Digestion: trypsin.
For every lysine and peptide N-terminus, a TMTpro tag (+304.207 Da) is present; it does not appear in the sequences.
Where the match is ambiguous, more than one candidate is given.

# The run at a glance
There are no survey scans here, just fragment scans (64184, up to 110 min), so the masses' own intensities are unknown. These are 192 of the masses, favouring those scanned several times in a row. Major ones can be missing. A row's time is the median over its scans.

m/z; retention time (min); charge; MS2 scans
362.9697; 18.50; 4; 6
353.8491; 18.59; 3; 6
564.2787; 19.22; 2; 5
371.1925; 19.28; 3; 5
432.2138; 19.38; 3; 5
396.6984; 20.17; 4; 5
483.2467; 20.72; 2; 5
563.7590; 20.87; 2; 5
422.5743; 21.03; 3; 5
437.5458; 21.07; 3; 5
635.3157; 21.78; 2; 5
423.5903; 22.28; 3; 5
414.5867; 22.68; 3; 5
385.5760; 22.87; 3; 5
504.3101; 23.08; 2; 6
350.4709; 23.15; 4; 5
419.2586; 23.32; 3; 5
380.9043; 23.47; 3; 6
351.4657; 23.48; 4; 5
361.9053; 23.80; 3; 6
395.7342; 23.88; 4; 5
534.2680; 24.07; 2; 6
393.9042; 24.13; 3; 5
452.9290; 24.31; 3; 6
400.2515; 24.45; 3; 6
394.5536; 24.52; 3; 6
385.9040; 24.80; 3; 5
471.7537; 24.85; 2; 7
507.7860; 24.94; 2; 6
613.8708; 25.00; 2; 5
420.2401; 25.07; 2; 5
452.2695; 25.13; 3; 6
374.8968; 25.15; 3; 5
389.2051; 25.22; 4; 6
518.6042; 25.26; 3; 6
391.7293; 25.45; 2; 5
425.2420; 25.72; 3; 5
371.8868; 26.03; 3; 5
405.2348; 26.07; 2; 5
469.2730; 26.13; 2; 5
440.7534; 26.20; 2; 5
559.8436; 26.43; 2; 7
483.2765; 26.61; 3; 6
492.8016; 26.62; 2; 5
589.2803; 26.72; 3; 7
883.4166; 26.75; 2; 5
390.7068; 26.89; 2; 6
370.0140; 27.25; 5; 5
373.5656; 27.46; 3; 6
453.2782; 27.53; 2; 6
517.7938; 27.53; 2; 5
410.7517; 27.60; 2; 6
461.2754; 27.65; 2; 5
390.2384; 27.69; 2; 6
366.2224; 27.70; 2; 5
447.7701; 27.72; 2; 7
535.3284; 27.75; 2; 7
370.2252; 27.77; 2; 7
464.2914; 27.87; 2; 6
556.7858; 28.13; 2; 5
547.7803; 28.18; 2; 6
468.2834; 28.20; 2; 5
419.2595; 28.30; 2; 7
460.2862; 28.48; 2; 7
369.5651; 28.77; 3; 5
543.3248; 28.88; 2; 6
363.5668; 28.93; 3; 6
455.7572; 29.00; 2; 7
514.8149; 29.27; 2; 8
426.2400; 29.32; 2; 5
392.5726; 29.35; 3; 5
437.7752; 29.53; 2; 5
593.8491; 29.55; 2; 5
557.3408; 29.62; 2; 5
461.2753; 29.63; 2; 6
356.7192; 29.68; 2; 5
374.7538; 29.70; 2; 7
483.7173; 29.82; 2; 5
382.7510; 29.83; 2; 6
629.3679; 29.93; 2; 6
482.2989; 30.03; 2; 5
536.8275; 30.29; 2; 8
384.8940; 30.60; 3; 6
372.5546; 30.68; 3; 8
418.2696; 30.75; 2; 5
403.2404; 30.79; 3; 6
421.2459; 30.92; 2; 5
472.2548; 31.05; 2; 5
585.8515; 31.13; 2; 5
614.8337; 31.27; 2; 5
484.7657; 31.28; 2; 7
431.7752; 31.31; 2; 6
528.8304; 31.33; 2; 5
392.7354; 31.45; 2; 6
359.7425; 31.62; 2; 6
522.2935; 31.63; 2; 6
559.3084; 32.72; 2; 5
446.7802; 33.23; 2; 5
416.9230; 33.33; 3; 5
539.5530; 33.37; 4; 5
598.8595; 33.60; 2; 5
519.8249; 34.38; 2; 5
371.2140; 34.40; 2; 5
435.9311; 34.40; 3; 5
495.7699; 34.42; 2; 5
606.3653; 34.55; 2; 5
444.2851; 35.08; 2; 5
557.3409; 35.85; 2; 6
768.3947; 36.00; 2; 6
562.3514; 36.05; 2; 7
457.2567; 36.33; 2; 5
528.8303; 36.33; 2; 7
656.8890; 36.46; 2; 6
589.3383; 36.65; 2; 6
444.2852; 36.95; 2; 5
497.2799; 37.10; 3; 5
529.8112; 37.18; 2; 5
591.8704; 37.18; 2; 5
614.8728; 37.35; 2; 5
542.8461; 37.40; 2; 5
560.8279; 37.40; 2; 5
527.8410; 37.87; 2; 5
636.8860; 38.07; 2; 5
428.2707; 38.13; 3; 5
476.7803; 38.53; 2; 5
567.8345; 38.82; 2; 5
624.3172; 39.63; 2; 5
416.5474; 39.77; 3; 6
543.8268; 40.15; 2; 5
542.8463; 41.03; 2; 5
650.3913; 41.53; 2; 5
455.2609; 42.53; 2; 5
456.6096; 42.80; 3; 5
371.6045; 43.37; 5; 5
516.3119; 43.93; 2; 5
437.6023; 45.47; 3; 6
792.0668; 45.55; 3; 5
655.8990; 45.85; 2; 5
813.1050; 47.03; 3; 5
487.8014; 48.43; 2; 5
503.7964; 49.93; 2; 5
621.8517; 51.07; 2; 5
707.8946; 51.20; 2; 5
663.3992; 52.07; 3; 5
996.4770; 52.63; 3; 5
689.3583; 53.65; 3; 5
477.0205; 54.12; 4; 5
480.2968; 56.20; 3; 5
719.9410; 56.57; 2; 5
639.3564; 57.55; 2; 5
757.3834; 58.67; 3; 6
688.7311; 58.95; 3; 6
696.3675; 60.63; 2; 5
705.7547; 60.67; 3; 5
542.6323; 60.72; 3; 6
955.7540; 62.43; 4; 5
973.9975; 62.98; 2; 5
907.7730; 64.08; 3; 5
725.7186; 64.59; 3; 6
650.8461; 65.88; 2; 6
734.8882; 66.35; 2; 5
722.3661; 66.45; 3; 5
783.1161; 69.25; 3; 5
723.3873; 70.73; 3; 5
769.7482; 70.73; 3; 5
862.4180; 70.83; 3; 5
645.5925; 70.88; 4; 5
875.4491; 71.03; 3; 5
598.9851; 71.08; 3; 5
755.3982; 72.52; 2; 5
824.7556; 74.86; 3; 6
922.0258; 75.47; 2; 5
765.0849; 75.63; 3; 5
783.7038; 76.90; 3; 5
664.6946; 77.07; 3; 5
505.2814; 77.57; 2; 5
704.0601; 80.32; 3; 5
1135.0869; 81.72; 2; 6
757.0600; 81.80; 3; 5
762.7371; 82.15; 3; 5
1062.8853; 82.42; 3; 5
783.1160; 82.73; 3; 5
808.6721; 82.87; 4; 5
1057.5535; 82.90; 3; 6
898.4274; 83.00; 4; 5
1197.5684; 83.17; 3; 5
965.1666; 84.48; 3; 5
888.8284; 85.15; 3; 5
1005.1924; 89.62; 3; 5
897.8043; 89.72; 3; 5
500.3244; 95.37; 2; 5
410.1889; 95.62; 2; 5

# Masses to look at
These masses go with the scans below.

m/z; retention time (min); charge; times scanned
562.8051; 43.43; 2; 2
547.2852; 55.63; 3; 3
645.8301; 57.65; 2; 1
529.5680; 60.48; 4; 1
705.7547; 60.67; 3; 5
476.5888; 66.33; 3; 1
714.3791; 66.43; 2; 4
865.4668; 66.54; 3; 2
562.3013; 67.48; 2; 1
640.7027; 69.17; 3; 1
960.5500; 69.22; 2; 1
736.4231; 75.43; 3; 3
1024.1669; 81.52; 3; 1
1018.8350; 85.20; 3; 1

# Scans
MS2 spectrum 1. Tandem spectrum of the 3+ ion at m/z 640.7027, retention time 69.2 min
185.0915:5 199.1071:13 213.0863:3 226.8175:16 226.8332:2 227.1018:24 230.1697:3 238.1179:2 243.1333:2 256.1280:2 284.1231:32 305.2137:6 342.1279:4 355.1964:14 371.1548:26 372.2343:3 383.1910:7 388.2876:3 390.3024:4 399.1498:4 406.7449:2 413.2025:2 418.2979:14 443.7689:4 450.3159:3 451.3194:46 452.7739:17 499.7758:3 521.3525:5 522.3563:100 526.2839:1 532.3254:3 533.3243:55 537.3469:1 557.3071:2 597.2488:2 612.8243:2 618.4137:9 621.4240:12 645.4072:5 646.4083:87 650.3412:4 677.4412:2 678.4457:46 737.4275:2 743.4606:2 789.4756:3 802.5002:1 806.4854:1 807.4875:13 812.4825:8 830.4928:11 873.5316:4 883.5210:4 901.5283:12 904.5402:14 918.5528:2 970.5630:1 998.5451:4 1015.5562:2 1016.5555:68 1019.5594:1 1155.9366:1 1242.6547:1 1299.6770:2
Top candidate: IDLPSADPEGVAK (99%)
Peak assignments: 185.0915 -> PS internal; 199.1071 -> PE-CO internal; 213.0863 -> DP internal; 227.1018 -> PE internal; 238.1179 -> PSA-H2O internal; 256.1280 -> PSA internal; 284.1231 -> ADP internal; 305.2137 -> cleaved tag; 342.1279 -> DPE internal; 371.1548 -> PSAD internal; 383.1910 -> PEGV internal; 390.3024 -> a1; 399.1498 -> DPEG internal; 413.2025 -> DLPS internal; 418.2979 -> b1; 443.7689 -> y6-H2O++; 451.3194 -> y1; 452.7739 -> y6++; 522.3563 -> y2; 533.3243 -> b2; 597.2488 -> PSADPE internal; 618.4137 -> a3; 621.4240 -> y3; 646.4083 -> b3; 678.4457 -> y4; 743.4606 -> b4; 789.4756 -> y5-H2O; 802.5002 -> a5; 807.4875 -> y5; 812.4825 -> b5-H2O; 830.4928 -> b5; 873.5316 -> a6; 883.5210 -> b6-H2O; 901.5283 -> b6; 904.5402 -> y6; 998.5451 -> b7-H2O; 1016.5555 -> b7; 1019.5594 -> y7; 1242.6547 -> b9; 1299.6770 -> b10

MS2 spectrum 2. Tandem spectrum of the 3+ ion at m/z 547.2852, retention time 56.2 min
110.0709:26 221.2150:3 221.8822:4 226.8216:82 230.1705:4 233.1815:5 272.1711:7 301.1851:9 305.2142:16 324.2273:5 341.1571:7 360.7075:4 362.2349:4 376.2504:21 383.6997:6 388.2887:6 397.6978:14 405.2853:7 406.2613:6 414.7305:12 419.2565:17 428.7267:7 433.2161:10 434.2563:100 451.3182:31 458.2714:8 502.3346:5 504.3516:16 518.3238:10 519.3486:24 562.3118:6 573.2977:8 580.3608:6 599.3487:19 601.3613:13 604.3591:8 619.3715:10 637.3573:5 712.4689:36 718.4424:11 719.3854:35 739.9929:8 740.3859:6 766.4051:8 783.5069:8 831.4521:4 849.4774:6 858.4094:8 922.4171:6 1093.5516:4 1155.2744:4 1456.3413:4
Top candidate: NVTVMAM(ox)DSVPR (85%)
Peak assignments: 272.1711 -> y2; 305.2142 -> cleaved tag; 419.2565 -> b1; 458.2714 -> y4; 518.3238 -> b2; 573.2977 -> y5; 601.3613 -> b3-H2O; 619.3715 -> b3; 718.4424 -> b4; 849.4774 -> b5; 858.4094 -> y8-CH4SO; 922.4171 -> y8
Apparently also in the isolation window: AVEDHAPILITR [z=3] - 502.3346 -> y4; 604.3591 -> b3; 712.4689 -> y6; 719.3854 -> b4; 783.5069 -> y7

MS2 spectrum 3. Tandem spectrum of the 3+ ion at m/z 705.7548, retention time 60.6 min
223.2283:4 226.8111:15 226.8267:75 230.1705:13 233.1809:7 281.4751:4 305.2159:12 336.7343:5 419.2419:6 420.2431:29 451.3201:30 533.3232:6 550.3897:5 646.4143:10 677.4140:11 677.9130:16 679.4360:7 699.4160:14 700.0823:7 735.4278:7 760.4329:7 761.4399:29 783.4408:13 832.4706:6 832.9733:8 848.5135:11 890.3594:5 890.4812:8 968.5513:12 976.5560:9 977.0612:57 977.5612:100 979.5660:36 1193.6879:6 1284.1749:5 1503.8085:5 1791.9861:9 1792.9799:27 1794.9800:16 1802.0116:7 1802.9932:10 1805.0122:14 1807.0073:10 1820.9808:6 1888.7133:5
Top candidate: DLLDENKEVK (99%)
Peak assignments: 305.2159 -> cleaved tag; 420.2431 -> b1; 451.3201 -> y1; 533.3232 -> b2; 550.3897 -> y2; 646.4143 -> b3; 677.9130 -> y6++; 679.4360 -> y3; 700.0823 -> precursor-NH3+++; 735.4278 -> y7++; 761.4399 -> b4; 783.4408 -> b8++; 832.9733 -> b9++; 848.5135 -> y9++; 890.4812 -> b5

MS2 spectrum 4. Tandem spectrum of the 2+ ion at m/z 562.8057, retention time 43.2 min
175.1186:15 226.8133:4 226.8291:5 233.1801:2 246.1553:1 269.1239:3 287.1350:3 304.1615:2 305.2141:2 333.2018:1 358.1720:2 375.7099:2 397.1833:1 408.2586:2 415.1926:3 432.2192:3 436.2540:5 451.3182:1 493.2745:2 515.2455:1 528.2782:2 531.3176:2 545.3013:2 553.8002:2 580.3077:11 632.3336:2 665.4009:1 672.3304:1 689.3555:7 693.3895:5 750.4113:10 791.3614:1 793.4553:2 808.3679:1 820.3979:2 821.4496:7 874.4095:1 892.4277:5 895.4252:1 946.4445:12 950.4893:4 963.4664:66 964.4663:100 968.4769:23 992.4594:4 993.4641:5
Top candidate: MGSIGAER (99%)
Peak assignments: 175.1186 -> y1; 287.1350 -> y2-NH3; 304.1615 -> y2; 305.2141 -> cleaved tag; 358.1720 -> y3-NH3; 408.2586 -> a1; 415.1926 -> y4-NH3; 432.2192 -> y4; 436.2540 -> b1; 493.2745 -> b2; 528.2782 -> y5-NH3; 545.3013 -> y5; 553.8002 -> precursor-H2O++; 580.3077 -> b3; 632.3336 -> y6; 672.3304 -> y7-NH3; 689.3555 -> y7; 693.3895 -> b4; 750.4113 -> b5; 793.4553 -> a6; 821.4496 -> b6; 950.4893 -> b7

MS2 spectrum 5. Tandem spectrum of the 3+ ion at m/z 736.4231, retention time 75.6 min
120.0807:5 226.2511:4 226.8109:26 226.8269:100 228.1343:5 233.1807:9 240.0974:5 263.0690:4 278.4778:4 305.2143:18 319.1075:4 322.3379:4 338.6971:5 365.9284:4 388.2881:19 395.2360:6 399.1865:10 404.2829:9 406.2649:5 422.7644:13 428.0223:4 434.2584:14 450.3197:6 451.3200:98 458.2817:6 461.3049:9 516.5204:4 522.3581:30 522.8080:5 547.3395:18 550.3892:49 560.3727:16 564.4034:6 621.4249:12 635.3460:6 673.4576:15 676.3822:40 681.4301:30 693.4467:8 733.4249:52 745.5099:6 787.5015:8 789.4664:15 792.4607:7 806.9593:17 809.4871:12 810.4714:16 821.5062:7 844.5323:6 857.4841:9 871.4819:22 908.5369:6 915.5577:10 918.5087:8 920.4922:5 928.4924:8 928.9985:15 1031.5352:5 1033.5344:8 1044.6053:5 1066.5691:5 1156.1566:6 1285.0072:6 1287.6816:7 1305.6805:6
Top candidate: VGVINGAEQDVAEVAK (99%)
Peak assignments: 305.2143 -> cleaved tag; 404.2829 -> b1; 451.3200 -> y1; 461.3049 -> b2; 522.3581 -> y2; 560.3727 -> b3; 621.4249 -> y3; 673.4576 -> b4; 787.5015 -> b5; 821.5062 -> y5; 915.5577 -> b7; 1044.6053 -> b8; 1287.6816 -> b10

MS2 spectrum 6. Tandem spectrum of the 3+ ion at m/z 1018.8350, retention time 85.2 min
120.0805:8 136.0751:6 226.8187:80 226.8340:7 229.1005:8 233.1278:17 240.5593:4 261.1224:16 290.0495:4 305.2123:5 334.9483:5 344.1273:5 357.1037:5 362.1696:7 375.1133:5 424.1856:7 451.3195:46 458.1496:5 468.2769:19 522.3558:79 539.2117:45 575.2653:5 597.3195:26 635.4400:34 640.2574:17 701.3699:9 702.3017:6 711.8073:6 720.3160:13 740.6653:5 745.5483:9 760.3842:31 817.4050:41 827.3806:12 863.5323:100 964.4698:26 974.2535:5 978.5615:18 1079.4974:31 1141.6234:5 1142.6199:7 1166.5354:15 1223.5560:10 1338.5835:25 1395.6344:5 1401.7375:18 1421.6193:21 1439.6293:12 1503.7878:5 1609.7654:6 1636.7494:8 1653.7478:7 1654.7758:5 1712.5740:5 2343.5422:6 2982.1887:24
Top candidate: YEYGFDSGDTITPYYDPMIAK (99%)
Peak assignments: 120.0805 -> F immonium; 136.0751 -> Y immonium; 229.1005 -> PM internal; 233.1278 -> PY-CO internal; 261.1224 -> PY internal; 305.2123 -> cleaved tag; 344.1273 -> DPM internal; 362.1696 -> TPY internal; 375.1133 -> DSGD internal; 424.1856 -> PYY internal; 451.3195 -> y1; 468.2769 -> b1; 522.3558 -> y2; 539.2117 -> PYYD internal; 597.3195 -> b2; 635.4400 -> y3; 701.3699 -> y9++; 760.3842 -> b3; 817.4050 -> b4; 863.5323 -> y5; 964.4698 -> b5; 978.5615 -> y6; 1079.4974 -> b6; 1141.6234 -> y7; 1142.6199 -> y7 13C; 1166.5354 -> b7; 1223.5560 -> b8; 1338.5835 -> b9; 1401.7375 -> y9; 1421.6193 -> b10-H2O; 1439.6293 -> b10; 1653.7478 -> b12

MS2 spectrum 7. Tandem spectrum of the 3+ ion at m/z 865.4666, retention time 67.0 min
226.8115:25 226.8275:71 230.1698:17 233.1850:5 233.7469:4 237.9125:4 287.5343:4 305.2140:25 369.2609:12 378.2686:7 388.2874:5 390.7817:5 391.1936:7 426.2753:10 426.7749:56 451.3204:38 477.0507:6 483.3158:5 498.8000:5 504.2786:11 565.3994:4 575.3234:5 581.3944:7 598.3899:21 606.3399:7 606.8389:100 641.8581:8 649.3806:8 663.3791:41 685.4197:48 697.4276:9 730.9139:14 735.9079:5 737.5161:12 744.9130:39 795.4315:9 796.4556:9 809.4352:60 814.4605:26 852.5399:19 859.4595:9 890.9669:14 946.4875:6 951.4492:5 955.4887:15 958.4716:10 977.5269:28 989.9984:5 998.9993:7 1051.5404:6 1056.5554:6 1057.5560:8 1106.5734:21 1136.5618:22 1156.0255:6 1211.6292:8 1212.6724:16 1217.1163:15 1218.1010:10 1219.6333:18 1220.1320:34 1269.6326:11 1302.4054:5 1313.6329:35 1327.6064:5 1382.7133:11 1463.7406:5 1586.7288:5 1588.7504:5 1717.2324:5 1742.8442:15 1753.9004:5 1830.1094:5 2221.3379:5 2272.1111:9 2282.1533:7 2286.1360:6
Top candidate: KN(deam)GSTDIYEYESFK (99%)
Peak assignments: 305.2140 -> cleaved tag; 369.2609 -> b1++; 426.7749 -> b2++; 451.3204 -> y1; 498.8000 -> b4++; 598.3899 -> y2; 606.8389 -> b6++; 663.3791 -> b7++; 685.4197 -> y3; 735.9079 -> b8-H2O++; 737.5161 -> b1; 744.9130 -> b8++; 796.4556 -> y4-H2O; 809.4352 -> b9++; 814.4605 -> y4; 852.5399 -> b2; 859.4595 -> precursor-H2O+++; 890.9669 -> b10++; 946.4875 -> b11-H2O++; 955.4887 -> b11++; 977.5269 -> y5; 989.9984 -> b12-H2O++; 998.9993 -> b12++; 1106.5734 -> y6; 1212.6724 -> b6; 1269.6326 -> y7; 1382.7133 -> y8; 1742.8442 -> y12

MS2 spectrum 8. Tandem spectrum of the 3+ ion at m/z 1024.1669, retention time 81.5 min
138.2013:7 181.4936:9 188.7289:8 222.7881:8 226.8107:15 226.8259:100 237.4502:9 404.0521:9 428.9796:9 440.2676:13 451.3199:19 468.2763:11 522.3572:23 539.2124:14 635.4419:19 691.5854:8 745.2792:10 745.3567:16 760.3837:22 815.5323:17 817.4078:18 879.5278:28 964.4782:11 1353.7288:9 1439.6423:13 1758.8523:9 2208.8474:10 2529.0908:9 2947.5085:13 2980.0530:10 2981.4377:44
Against scan 6, the neutral mass is about 16.00 Da heavier. Recurring here: scan 6's b1, b3, b4, b5, b10, y1, y2 and y3. Shifted by that mass: that scan's y5 to 879.5278.
Top candidate: YEYGFDSGDTITPYYDPM(ox)IAK (90%)
Peak assignments: 440.2676 -> y5++; 451.3199 -> y1; 468.2763 -> b1; 522.3572 -> y2; 539.2124 -> PYYD internal; 635.4419 -> y3; 760.3837 -> b3; 815.5323 -> y5-CH4SO; 817.4078 -> b4; 879.5278 -> y5; 964.4782 -> b5; 1353.7288 -> y9-CH4SO; 1439.6423 -> b10

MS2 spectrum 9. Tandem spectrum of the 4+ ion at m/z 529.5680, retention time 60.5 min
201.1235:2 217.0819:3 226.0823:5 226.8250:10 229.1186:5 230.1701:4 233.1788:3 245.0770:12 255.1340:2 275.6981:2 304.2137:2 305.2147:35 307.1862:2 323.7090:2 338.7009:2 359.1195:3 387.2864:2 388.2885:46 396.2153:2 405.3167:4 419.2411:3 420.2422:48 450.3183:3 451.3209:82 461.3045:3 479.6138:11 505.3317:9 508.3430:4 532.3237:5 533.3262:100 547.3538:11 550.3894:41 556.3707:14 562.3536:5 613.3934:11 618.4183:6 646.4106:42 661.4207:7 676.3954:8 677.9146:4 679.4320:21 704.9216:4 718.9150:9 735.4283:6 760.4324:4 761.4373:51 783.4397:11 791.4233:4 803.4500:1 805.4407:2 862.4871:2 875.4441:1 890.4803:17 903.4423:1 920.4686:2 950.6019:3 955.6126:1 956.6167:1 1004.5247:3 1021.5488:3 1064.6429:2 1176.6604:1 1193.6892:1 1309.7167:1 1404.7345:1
Same neutral mass as scan 3, at another charge and at about the same time. Shared peaks include scan 3's b4, b5, b8++, y1, y2, y3, y6++ and y7++.
Top candidate: DLLDENKEVK (99%)
Peak assignments: 201.1235 -> LD-CO internal; 217.0819 -> DE-CO internal; 229.1186 -> LD internal; 245.0770 -> DE internal; 275.6981 -> y2++; 305.2147 -> cleaved tag; 359.1195 -> DEN internal; 420.2422 -> b1; 451.3209 -> y1; 505.3317 -> a2; 533.3262 -> b2; 547.3538 -> NK internal; 550.3894 -> y2; 556.3707 -> y4++; 562.3536 -> KE internal; 613.3934 -> y5++; 618.4183 -> a3; 646.4106 -> b3; 661.4207 -> y3-H2O; 676.3954 -> ENK internal; 677.9146 -> y6++; 679.4320 -> y3; 718.9150 -> b7++; 735.4283 -> y7++; 761.4373 -> b4; 783.4397 -> b8++; 791.4233 -> DENK internal; 805.4407 -> ENKE internal; 862.4871 -> a5; 890.4803 -> b5; 1004.5247 -> b6

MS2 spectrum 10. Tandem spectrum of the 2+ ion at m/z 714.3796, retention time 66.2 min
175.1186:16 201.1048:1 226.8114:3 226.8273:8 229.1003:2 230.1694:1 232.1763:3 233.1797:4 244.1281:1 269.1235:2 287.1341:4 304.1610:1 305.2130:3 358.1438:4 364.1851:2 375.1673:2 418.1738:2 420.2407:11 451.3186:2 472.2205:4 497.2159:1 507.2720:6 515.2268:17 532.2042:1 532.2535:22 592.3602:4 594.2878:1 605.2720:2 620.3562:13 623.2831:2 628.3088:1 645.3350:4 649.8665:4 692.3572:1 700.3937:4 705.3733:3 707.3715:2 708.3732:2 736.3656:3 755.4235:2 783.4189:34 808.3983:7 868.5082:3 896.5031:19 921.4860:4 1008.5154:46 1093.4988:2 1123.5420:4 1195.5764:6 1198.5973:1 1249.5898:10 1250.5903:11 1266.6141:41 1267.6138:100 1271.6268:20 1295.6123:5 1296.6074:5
Top candidate: DSIYIPMER (99%)
Peak assignments: 175.1186 -> y1; 201.1048 -> PM-CO internal; 229.1003 -> PM internal; 287.1341 -> y2-NH3; 304.1610 -> y2; 305.2130 -> cleaved tag; 358.1438 -> PME internal; 364.1851 -> SIY internal; 418.1738 -> y3-NH3; 420.2407 -> b1; 507.2720 -> b2; 515.2268 -> y4-NH3; 532.2535 -> y4; 592.3602 -> a3; 620.3562 -> b3; 628.3088 -> y5-NH3; 645.3350 -> y5; 705.3733 -> precursor-H2O++; 755.4235 -> a4; 783.4189 -> b4; 808.3983 -> y6; 868.5082 -> a5; 896.5031 -> b5; 921.4860 -> y7; 1008.5154 -> y8

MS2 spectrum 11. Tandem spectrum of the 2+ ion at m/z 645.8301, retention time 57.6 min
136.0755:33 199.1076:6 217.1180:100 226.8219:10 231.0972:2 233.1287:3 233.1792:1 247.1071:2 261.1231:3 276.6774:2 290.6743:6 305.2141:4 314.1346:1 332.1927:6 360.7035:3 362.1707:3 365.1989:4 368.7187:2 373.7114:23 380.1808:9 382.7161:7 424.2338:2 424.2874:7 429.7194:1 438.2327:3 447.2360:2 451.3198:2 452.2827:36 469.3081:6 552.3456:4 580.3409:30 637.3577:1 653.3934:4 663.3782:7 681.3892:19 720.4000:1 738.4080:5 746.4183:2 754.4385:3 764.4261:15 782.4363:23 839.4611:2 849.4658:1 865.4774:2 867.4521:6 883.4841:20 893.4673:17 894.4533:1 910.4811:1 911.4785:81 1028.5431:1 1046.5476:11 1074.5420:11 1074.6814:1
Top candidate: FQTTEYPT (99%)
Peak assignments: 136.0755 -> Y immonium; 199.1076 -> y2-H2O; 217.1180 -> y2; 231.0972 -> TE internal; 233.1287 -> YP-CO internal; 261.1231 -> YP internal; 305.2141 -> cleaved tag; 362.1707 -> y3-H2O; 380.1808 -> y3; 424.2874 -> a1; 452.2827 -> b1; 552.3456 -> a2; 580.3409 -> b2; 653.3934 -> a3; 663.3782 -> b3-H2O; 681.3892 -> b3; 754.4385 -> a4; 764.4261 -> b4-H2O; 782.4363 -> b4; 883.4841 -> a5; 893.4673 -> b5-H2O; 894.4533 -> b5-NH3; 911.4785 -> b5; 1046.5476 -> a6; 1074.5420 -> b6

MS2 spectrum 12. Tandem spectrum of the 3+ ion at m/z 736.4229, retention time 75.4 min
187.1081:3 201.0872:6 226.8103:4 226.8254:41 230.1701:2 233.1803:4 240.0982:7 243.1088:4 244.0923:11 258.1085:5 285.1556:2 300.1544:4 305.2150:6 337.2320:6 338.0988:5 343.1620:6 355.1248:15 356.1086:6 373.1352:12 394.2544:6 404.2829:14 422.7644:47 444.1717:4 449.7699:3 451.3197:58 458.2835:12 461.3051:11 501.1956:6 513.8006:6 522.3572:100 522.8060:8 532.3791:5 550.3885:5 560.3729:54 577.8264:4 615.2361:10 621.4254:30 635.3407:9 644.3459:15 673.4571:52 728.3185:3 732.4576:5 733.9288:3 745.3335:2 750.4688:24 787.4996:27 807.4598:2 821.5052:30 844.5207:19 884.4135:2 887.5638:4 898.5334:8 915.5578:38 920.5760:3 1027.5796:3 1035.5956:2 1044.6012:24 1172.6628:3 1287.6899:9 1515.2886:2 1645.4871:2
Same precursor as scan 5 and at about the same time. Recurring here: that scan's b5, b7, b8, b10, y1, y2, y3 and y5.
Top candidate: VGVINGAEQDVAEVAK (99%)
Peak assignments: 201.0872 -> AE internal; 240.0982 -> EQ-H2O internal; 243.1088 -> NGA internal; 244.0923 -> QD internal; 258.1085 -> EQ internal; 285.1556 -> ING internal; 300.1544 -> VAE internal; 305.2150 -> cleaved tag; 343.1620 -> QDV internal; 355.1248 -> EQD-H2O internal; 373.1352 -> EQD internal; 404.2829 -> b1; 444.1717 -> AEQD internal; 451.3197 -> y1; 461.3051 -> b2; 522.3572 -> y2; 532.3791 -> a3; 560.3729 -> b3; 621.4254 -> y3; 673.4571 -> b4; 732.4576 -> y4-H2O; 750.4688 -> y4; 787.4996 -> b5; 821.5052 -> y5; 844.5207 -> b6; 887.5638 -> a7; 898.5334 -> b7-NH3; 915.5578 -> b7; 920.5760 -> y6; 1027.5796 -> b8-NH3; 1035.5956 -> y7; 1044.6012 -> b8; 1172.6628 -> b9; 1287.6899 -> b10

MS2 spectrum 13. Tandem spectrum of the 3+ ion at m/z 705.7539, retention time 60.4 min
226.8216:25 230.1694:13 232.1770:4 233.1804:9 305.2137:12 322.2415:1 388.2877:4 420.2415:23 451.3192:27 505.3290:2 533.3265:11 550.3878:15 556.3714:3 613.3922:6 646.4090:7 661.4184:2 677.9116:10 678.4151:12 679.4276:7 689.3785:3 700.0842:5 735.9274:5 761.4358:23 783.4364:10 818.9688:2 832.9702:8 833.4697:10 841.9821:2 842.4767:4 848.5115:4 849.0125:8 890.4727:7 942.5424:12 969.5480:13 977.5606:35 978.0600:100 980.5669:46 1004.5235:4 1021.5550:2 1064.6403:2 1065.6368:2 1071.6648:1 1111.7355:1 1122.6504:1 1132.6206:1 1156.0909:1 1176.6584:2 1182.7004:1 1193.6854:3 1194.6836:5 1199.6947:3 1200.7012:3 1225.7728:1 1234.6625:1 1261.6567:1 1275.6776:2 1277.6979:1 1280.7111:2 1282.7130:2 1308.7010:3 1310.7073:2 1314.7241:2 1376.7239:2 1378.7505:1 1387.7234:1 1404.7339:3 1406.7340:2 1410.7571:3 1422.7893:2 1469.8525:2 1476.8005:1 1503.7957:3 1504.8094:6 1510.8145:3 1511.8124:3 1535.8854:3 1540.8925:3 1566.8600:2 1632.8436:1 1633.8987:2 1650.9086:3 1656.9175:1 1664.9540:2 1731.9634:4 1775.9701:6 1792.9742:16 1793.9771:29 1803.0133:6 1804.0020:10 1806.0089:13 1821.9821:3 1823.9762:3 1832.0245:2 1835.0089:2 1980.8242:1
Same precursor as scan 3 and at about the same time. Recurring here: that scan's b5, b8++, b9++, y1, y2, y3, y6++ and y9++.
Top candidate: DLLDENKEVK (99%)
Peak assignments: 305.2137 -> cleaved tag; 420.2415 -> b1; 451.3192 -> y1; 505.3290 -> a2; 533.3265 -> b2; 550.3878 -> y2; 556.3714 -> y4++; 613.3922 -> y5++; 646.4090 -> b3; 661.4184 -> y3-H2O; 677.9116 -> y6++; 678.4151 -> y6++ 13C; 679.4276 -> y3; 700.0842 -> precursor-NH3+++; 761.4358 -> b4; 783.4364 -> b8++; 832.9702 -> b9++; 833.4697 -> b9++ 13C; 848.5115 -> y9++; 849.0125 -> y9++ 13C; 890.4727 -> b5; 1004.5235 -> b6; 1111.7355 -> y4; 1225.7728 -> y5; 1469.8525 -> y7

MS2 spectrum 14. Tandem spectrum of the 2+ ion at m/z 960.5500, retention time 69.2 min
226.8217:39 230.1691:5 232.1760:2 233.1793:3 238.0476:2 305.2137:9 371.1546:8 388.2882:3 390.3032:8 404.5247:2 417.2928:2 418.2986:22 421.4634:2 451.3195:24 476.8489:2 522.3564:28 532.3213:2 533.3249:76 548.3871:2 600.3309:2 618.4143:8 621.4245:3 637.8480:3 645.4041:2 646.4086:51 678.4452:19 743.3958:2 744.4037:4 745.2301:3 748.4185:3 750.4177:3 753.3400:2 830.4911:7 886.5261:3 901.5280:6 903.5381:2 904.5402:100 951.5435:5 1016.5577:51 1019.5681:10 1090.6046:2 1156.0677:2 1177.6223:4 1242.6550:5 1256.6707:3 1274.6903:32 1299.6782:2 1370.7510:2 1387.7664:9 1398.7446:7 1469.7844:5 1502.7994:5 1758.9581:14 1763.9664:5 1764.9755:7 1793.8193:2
The same neutral mass as scan 1, in a different charge state and at about the same time. The peaks in common include that scan's b9, b10, y1, y2, y3, y4, y6 and y7.
Top candidate: IDLPSADPEGVAK (99%)
Peak assignments: 305.2137 -> cleaved tag; 371.1546 -> PSAD internal; 390.3032 -> a1; 418.2986 -> b1; 451.3195 -> y1; 522.3564 -> y2; 533.3249 -> b2; 618.4143 -> a3; 621.4245 -> y3; 637.8480 -> y10++; 646.4086 -> b3; 678.4452 -> y4; 743.3958 -> y12-NH3++; 830.4911 -> b5; 886.5261 -> y6-H2O; 901.5280 -> b6; 904.5402 -> y6; 951.5435 -> precursor-H2O++; 1016.5577 -> b7; 1019.5681 -> y7; 1090.6046 -> y8; 1242.6550 -> b9; 1256.6707 -> y10-H2O; 1274.6903 -> y10; 1299.6782 -> b10; 1370.7510 -> y11-NH3; 1387.7664 -> y11; 1398.7446 -> b11; 1469.7844 -> b12; 1502.7994 -> y12

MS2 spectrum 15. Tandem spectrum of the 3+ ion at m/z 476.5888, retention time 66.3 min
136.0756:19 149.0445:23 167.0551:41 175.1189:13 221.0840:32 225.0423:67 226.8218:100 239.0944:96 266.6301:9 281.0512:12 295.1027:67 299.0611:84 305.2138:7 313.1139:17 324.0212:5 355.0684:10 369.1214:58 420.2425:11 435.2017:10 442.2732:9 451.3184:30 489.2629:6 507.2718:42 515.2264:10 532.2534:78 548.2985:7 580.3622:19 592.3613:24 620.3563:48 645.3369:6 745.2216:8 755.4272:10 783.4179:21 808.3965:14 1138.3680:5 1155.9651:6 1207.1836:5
Same neutral mass as scan 10, in a different charge state and at about the same time. Shared peaks include scan 10's b1, b2, b3, b4, y1, y4, y5 and y6.
Top candidate: DSIYIPMER (99%)
Peak assignments: 136.0756 -> Y immonium; 175.1189 -> y1; 266.6301 -> y4++; 305.2138 -> cleaved tag; 420.2425 -> b1; 435.2017 -> y3; 489.2629 -> b2-H2O; 507.2718 -> b2; 515.2264 -> y4-NH3; 532.2534 -> y4; 592.3613 -> a3; 620.3563 -> b3; 645.3369 -> y5; 755.4272 -> a4; 783.4179 -> b4; 808.3965 -> y6

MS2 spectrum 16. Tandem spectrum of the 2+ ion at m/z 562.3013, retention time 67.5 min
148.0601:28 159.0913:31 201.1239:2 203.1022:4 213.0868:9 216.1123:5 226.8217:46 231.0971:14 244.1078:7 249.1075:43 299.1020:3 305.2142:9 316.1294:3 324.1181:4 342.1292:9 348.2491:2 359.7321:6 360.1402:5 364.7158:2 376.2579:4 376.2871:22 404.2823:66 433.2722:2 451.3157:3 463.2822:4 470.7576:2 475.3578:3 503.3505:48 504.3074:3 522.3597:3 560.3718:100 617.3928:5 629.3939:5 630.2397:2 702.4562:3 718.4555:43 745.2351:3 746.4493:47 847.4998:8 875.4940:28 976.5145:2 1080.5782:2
Top candidate: VVGWETE (90%)
Peak assignments: 148.0601 -> y1; 159.0913 -> W immonium; 216.1123 -> GW-CO internal; 231.0971 -> y2-H2O; 244.1078 -> GW internal; 249.1075 -> y2; 305.2142 -> cleaved tag; 316.1294 -> WE internal; 360.1402 -> y3-H2O; 376.2871 -> a1; 404.2823 -> b1; 475.3578 -> a2; 503.3505 -> b2; 560.3718 -> b3; 718.4555 -> a4; 746.4493 -> b4; 847.4998 -> a5; 875.4940 -> b5

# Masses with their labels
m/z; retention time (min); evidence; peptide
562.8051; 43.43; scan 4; MGSIGAER
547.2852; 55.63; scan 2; NVTVMAM(ox)DSVPR
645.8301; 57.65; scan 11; FQTTEYPT
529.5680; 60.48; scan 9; DLLDENKEVK
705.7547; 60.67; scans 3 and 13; DLLDENKEVK
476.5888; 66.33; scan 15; DSIYIPMER
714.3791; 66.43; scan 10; DSIYIPMER
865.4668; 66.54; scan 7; KN(deam)GSTDIYEYESFK
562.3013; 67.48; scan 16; VVGWETE
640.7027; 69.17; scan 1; IDLPSADPEGVAK
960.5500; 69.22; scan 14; IDLPSADPEGVAK
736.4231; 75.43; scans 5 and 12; VGVINGAEQDVAEVAK
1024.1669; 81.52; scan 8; YEYGFDSGDTITPYYDPM(ox)IAK
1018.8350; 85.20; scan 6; YEYGFDSGDTITPYYDPMIAK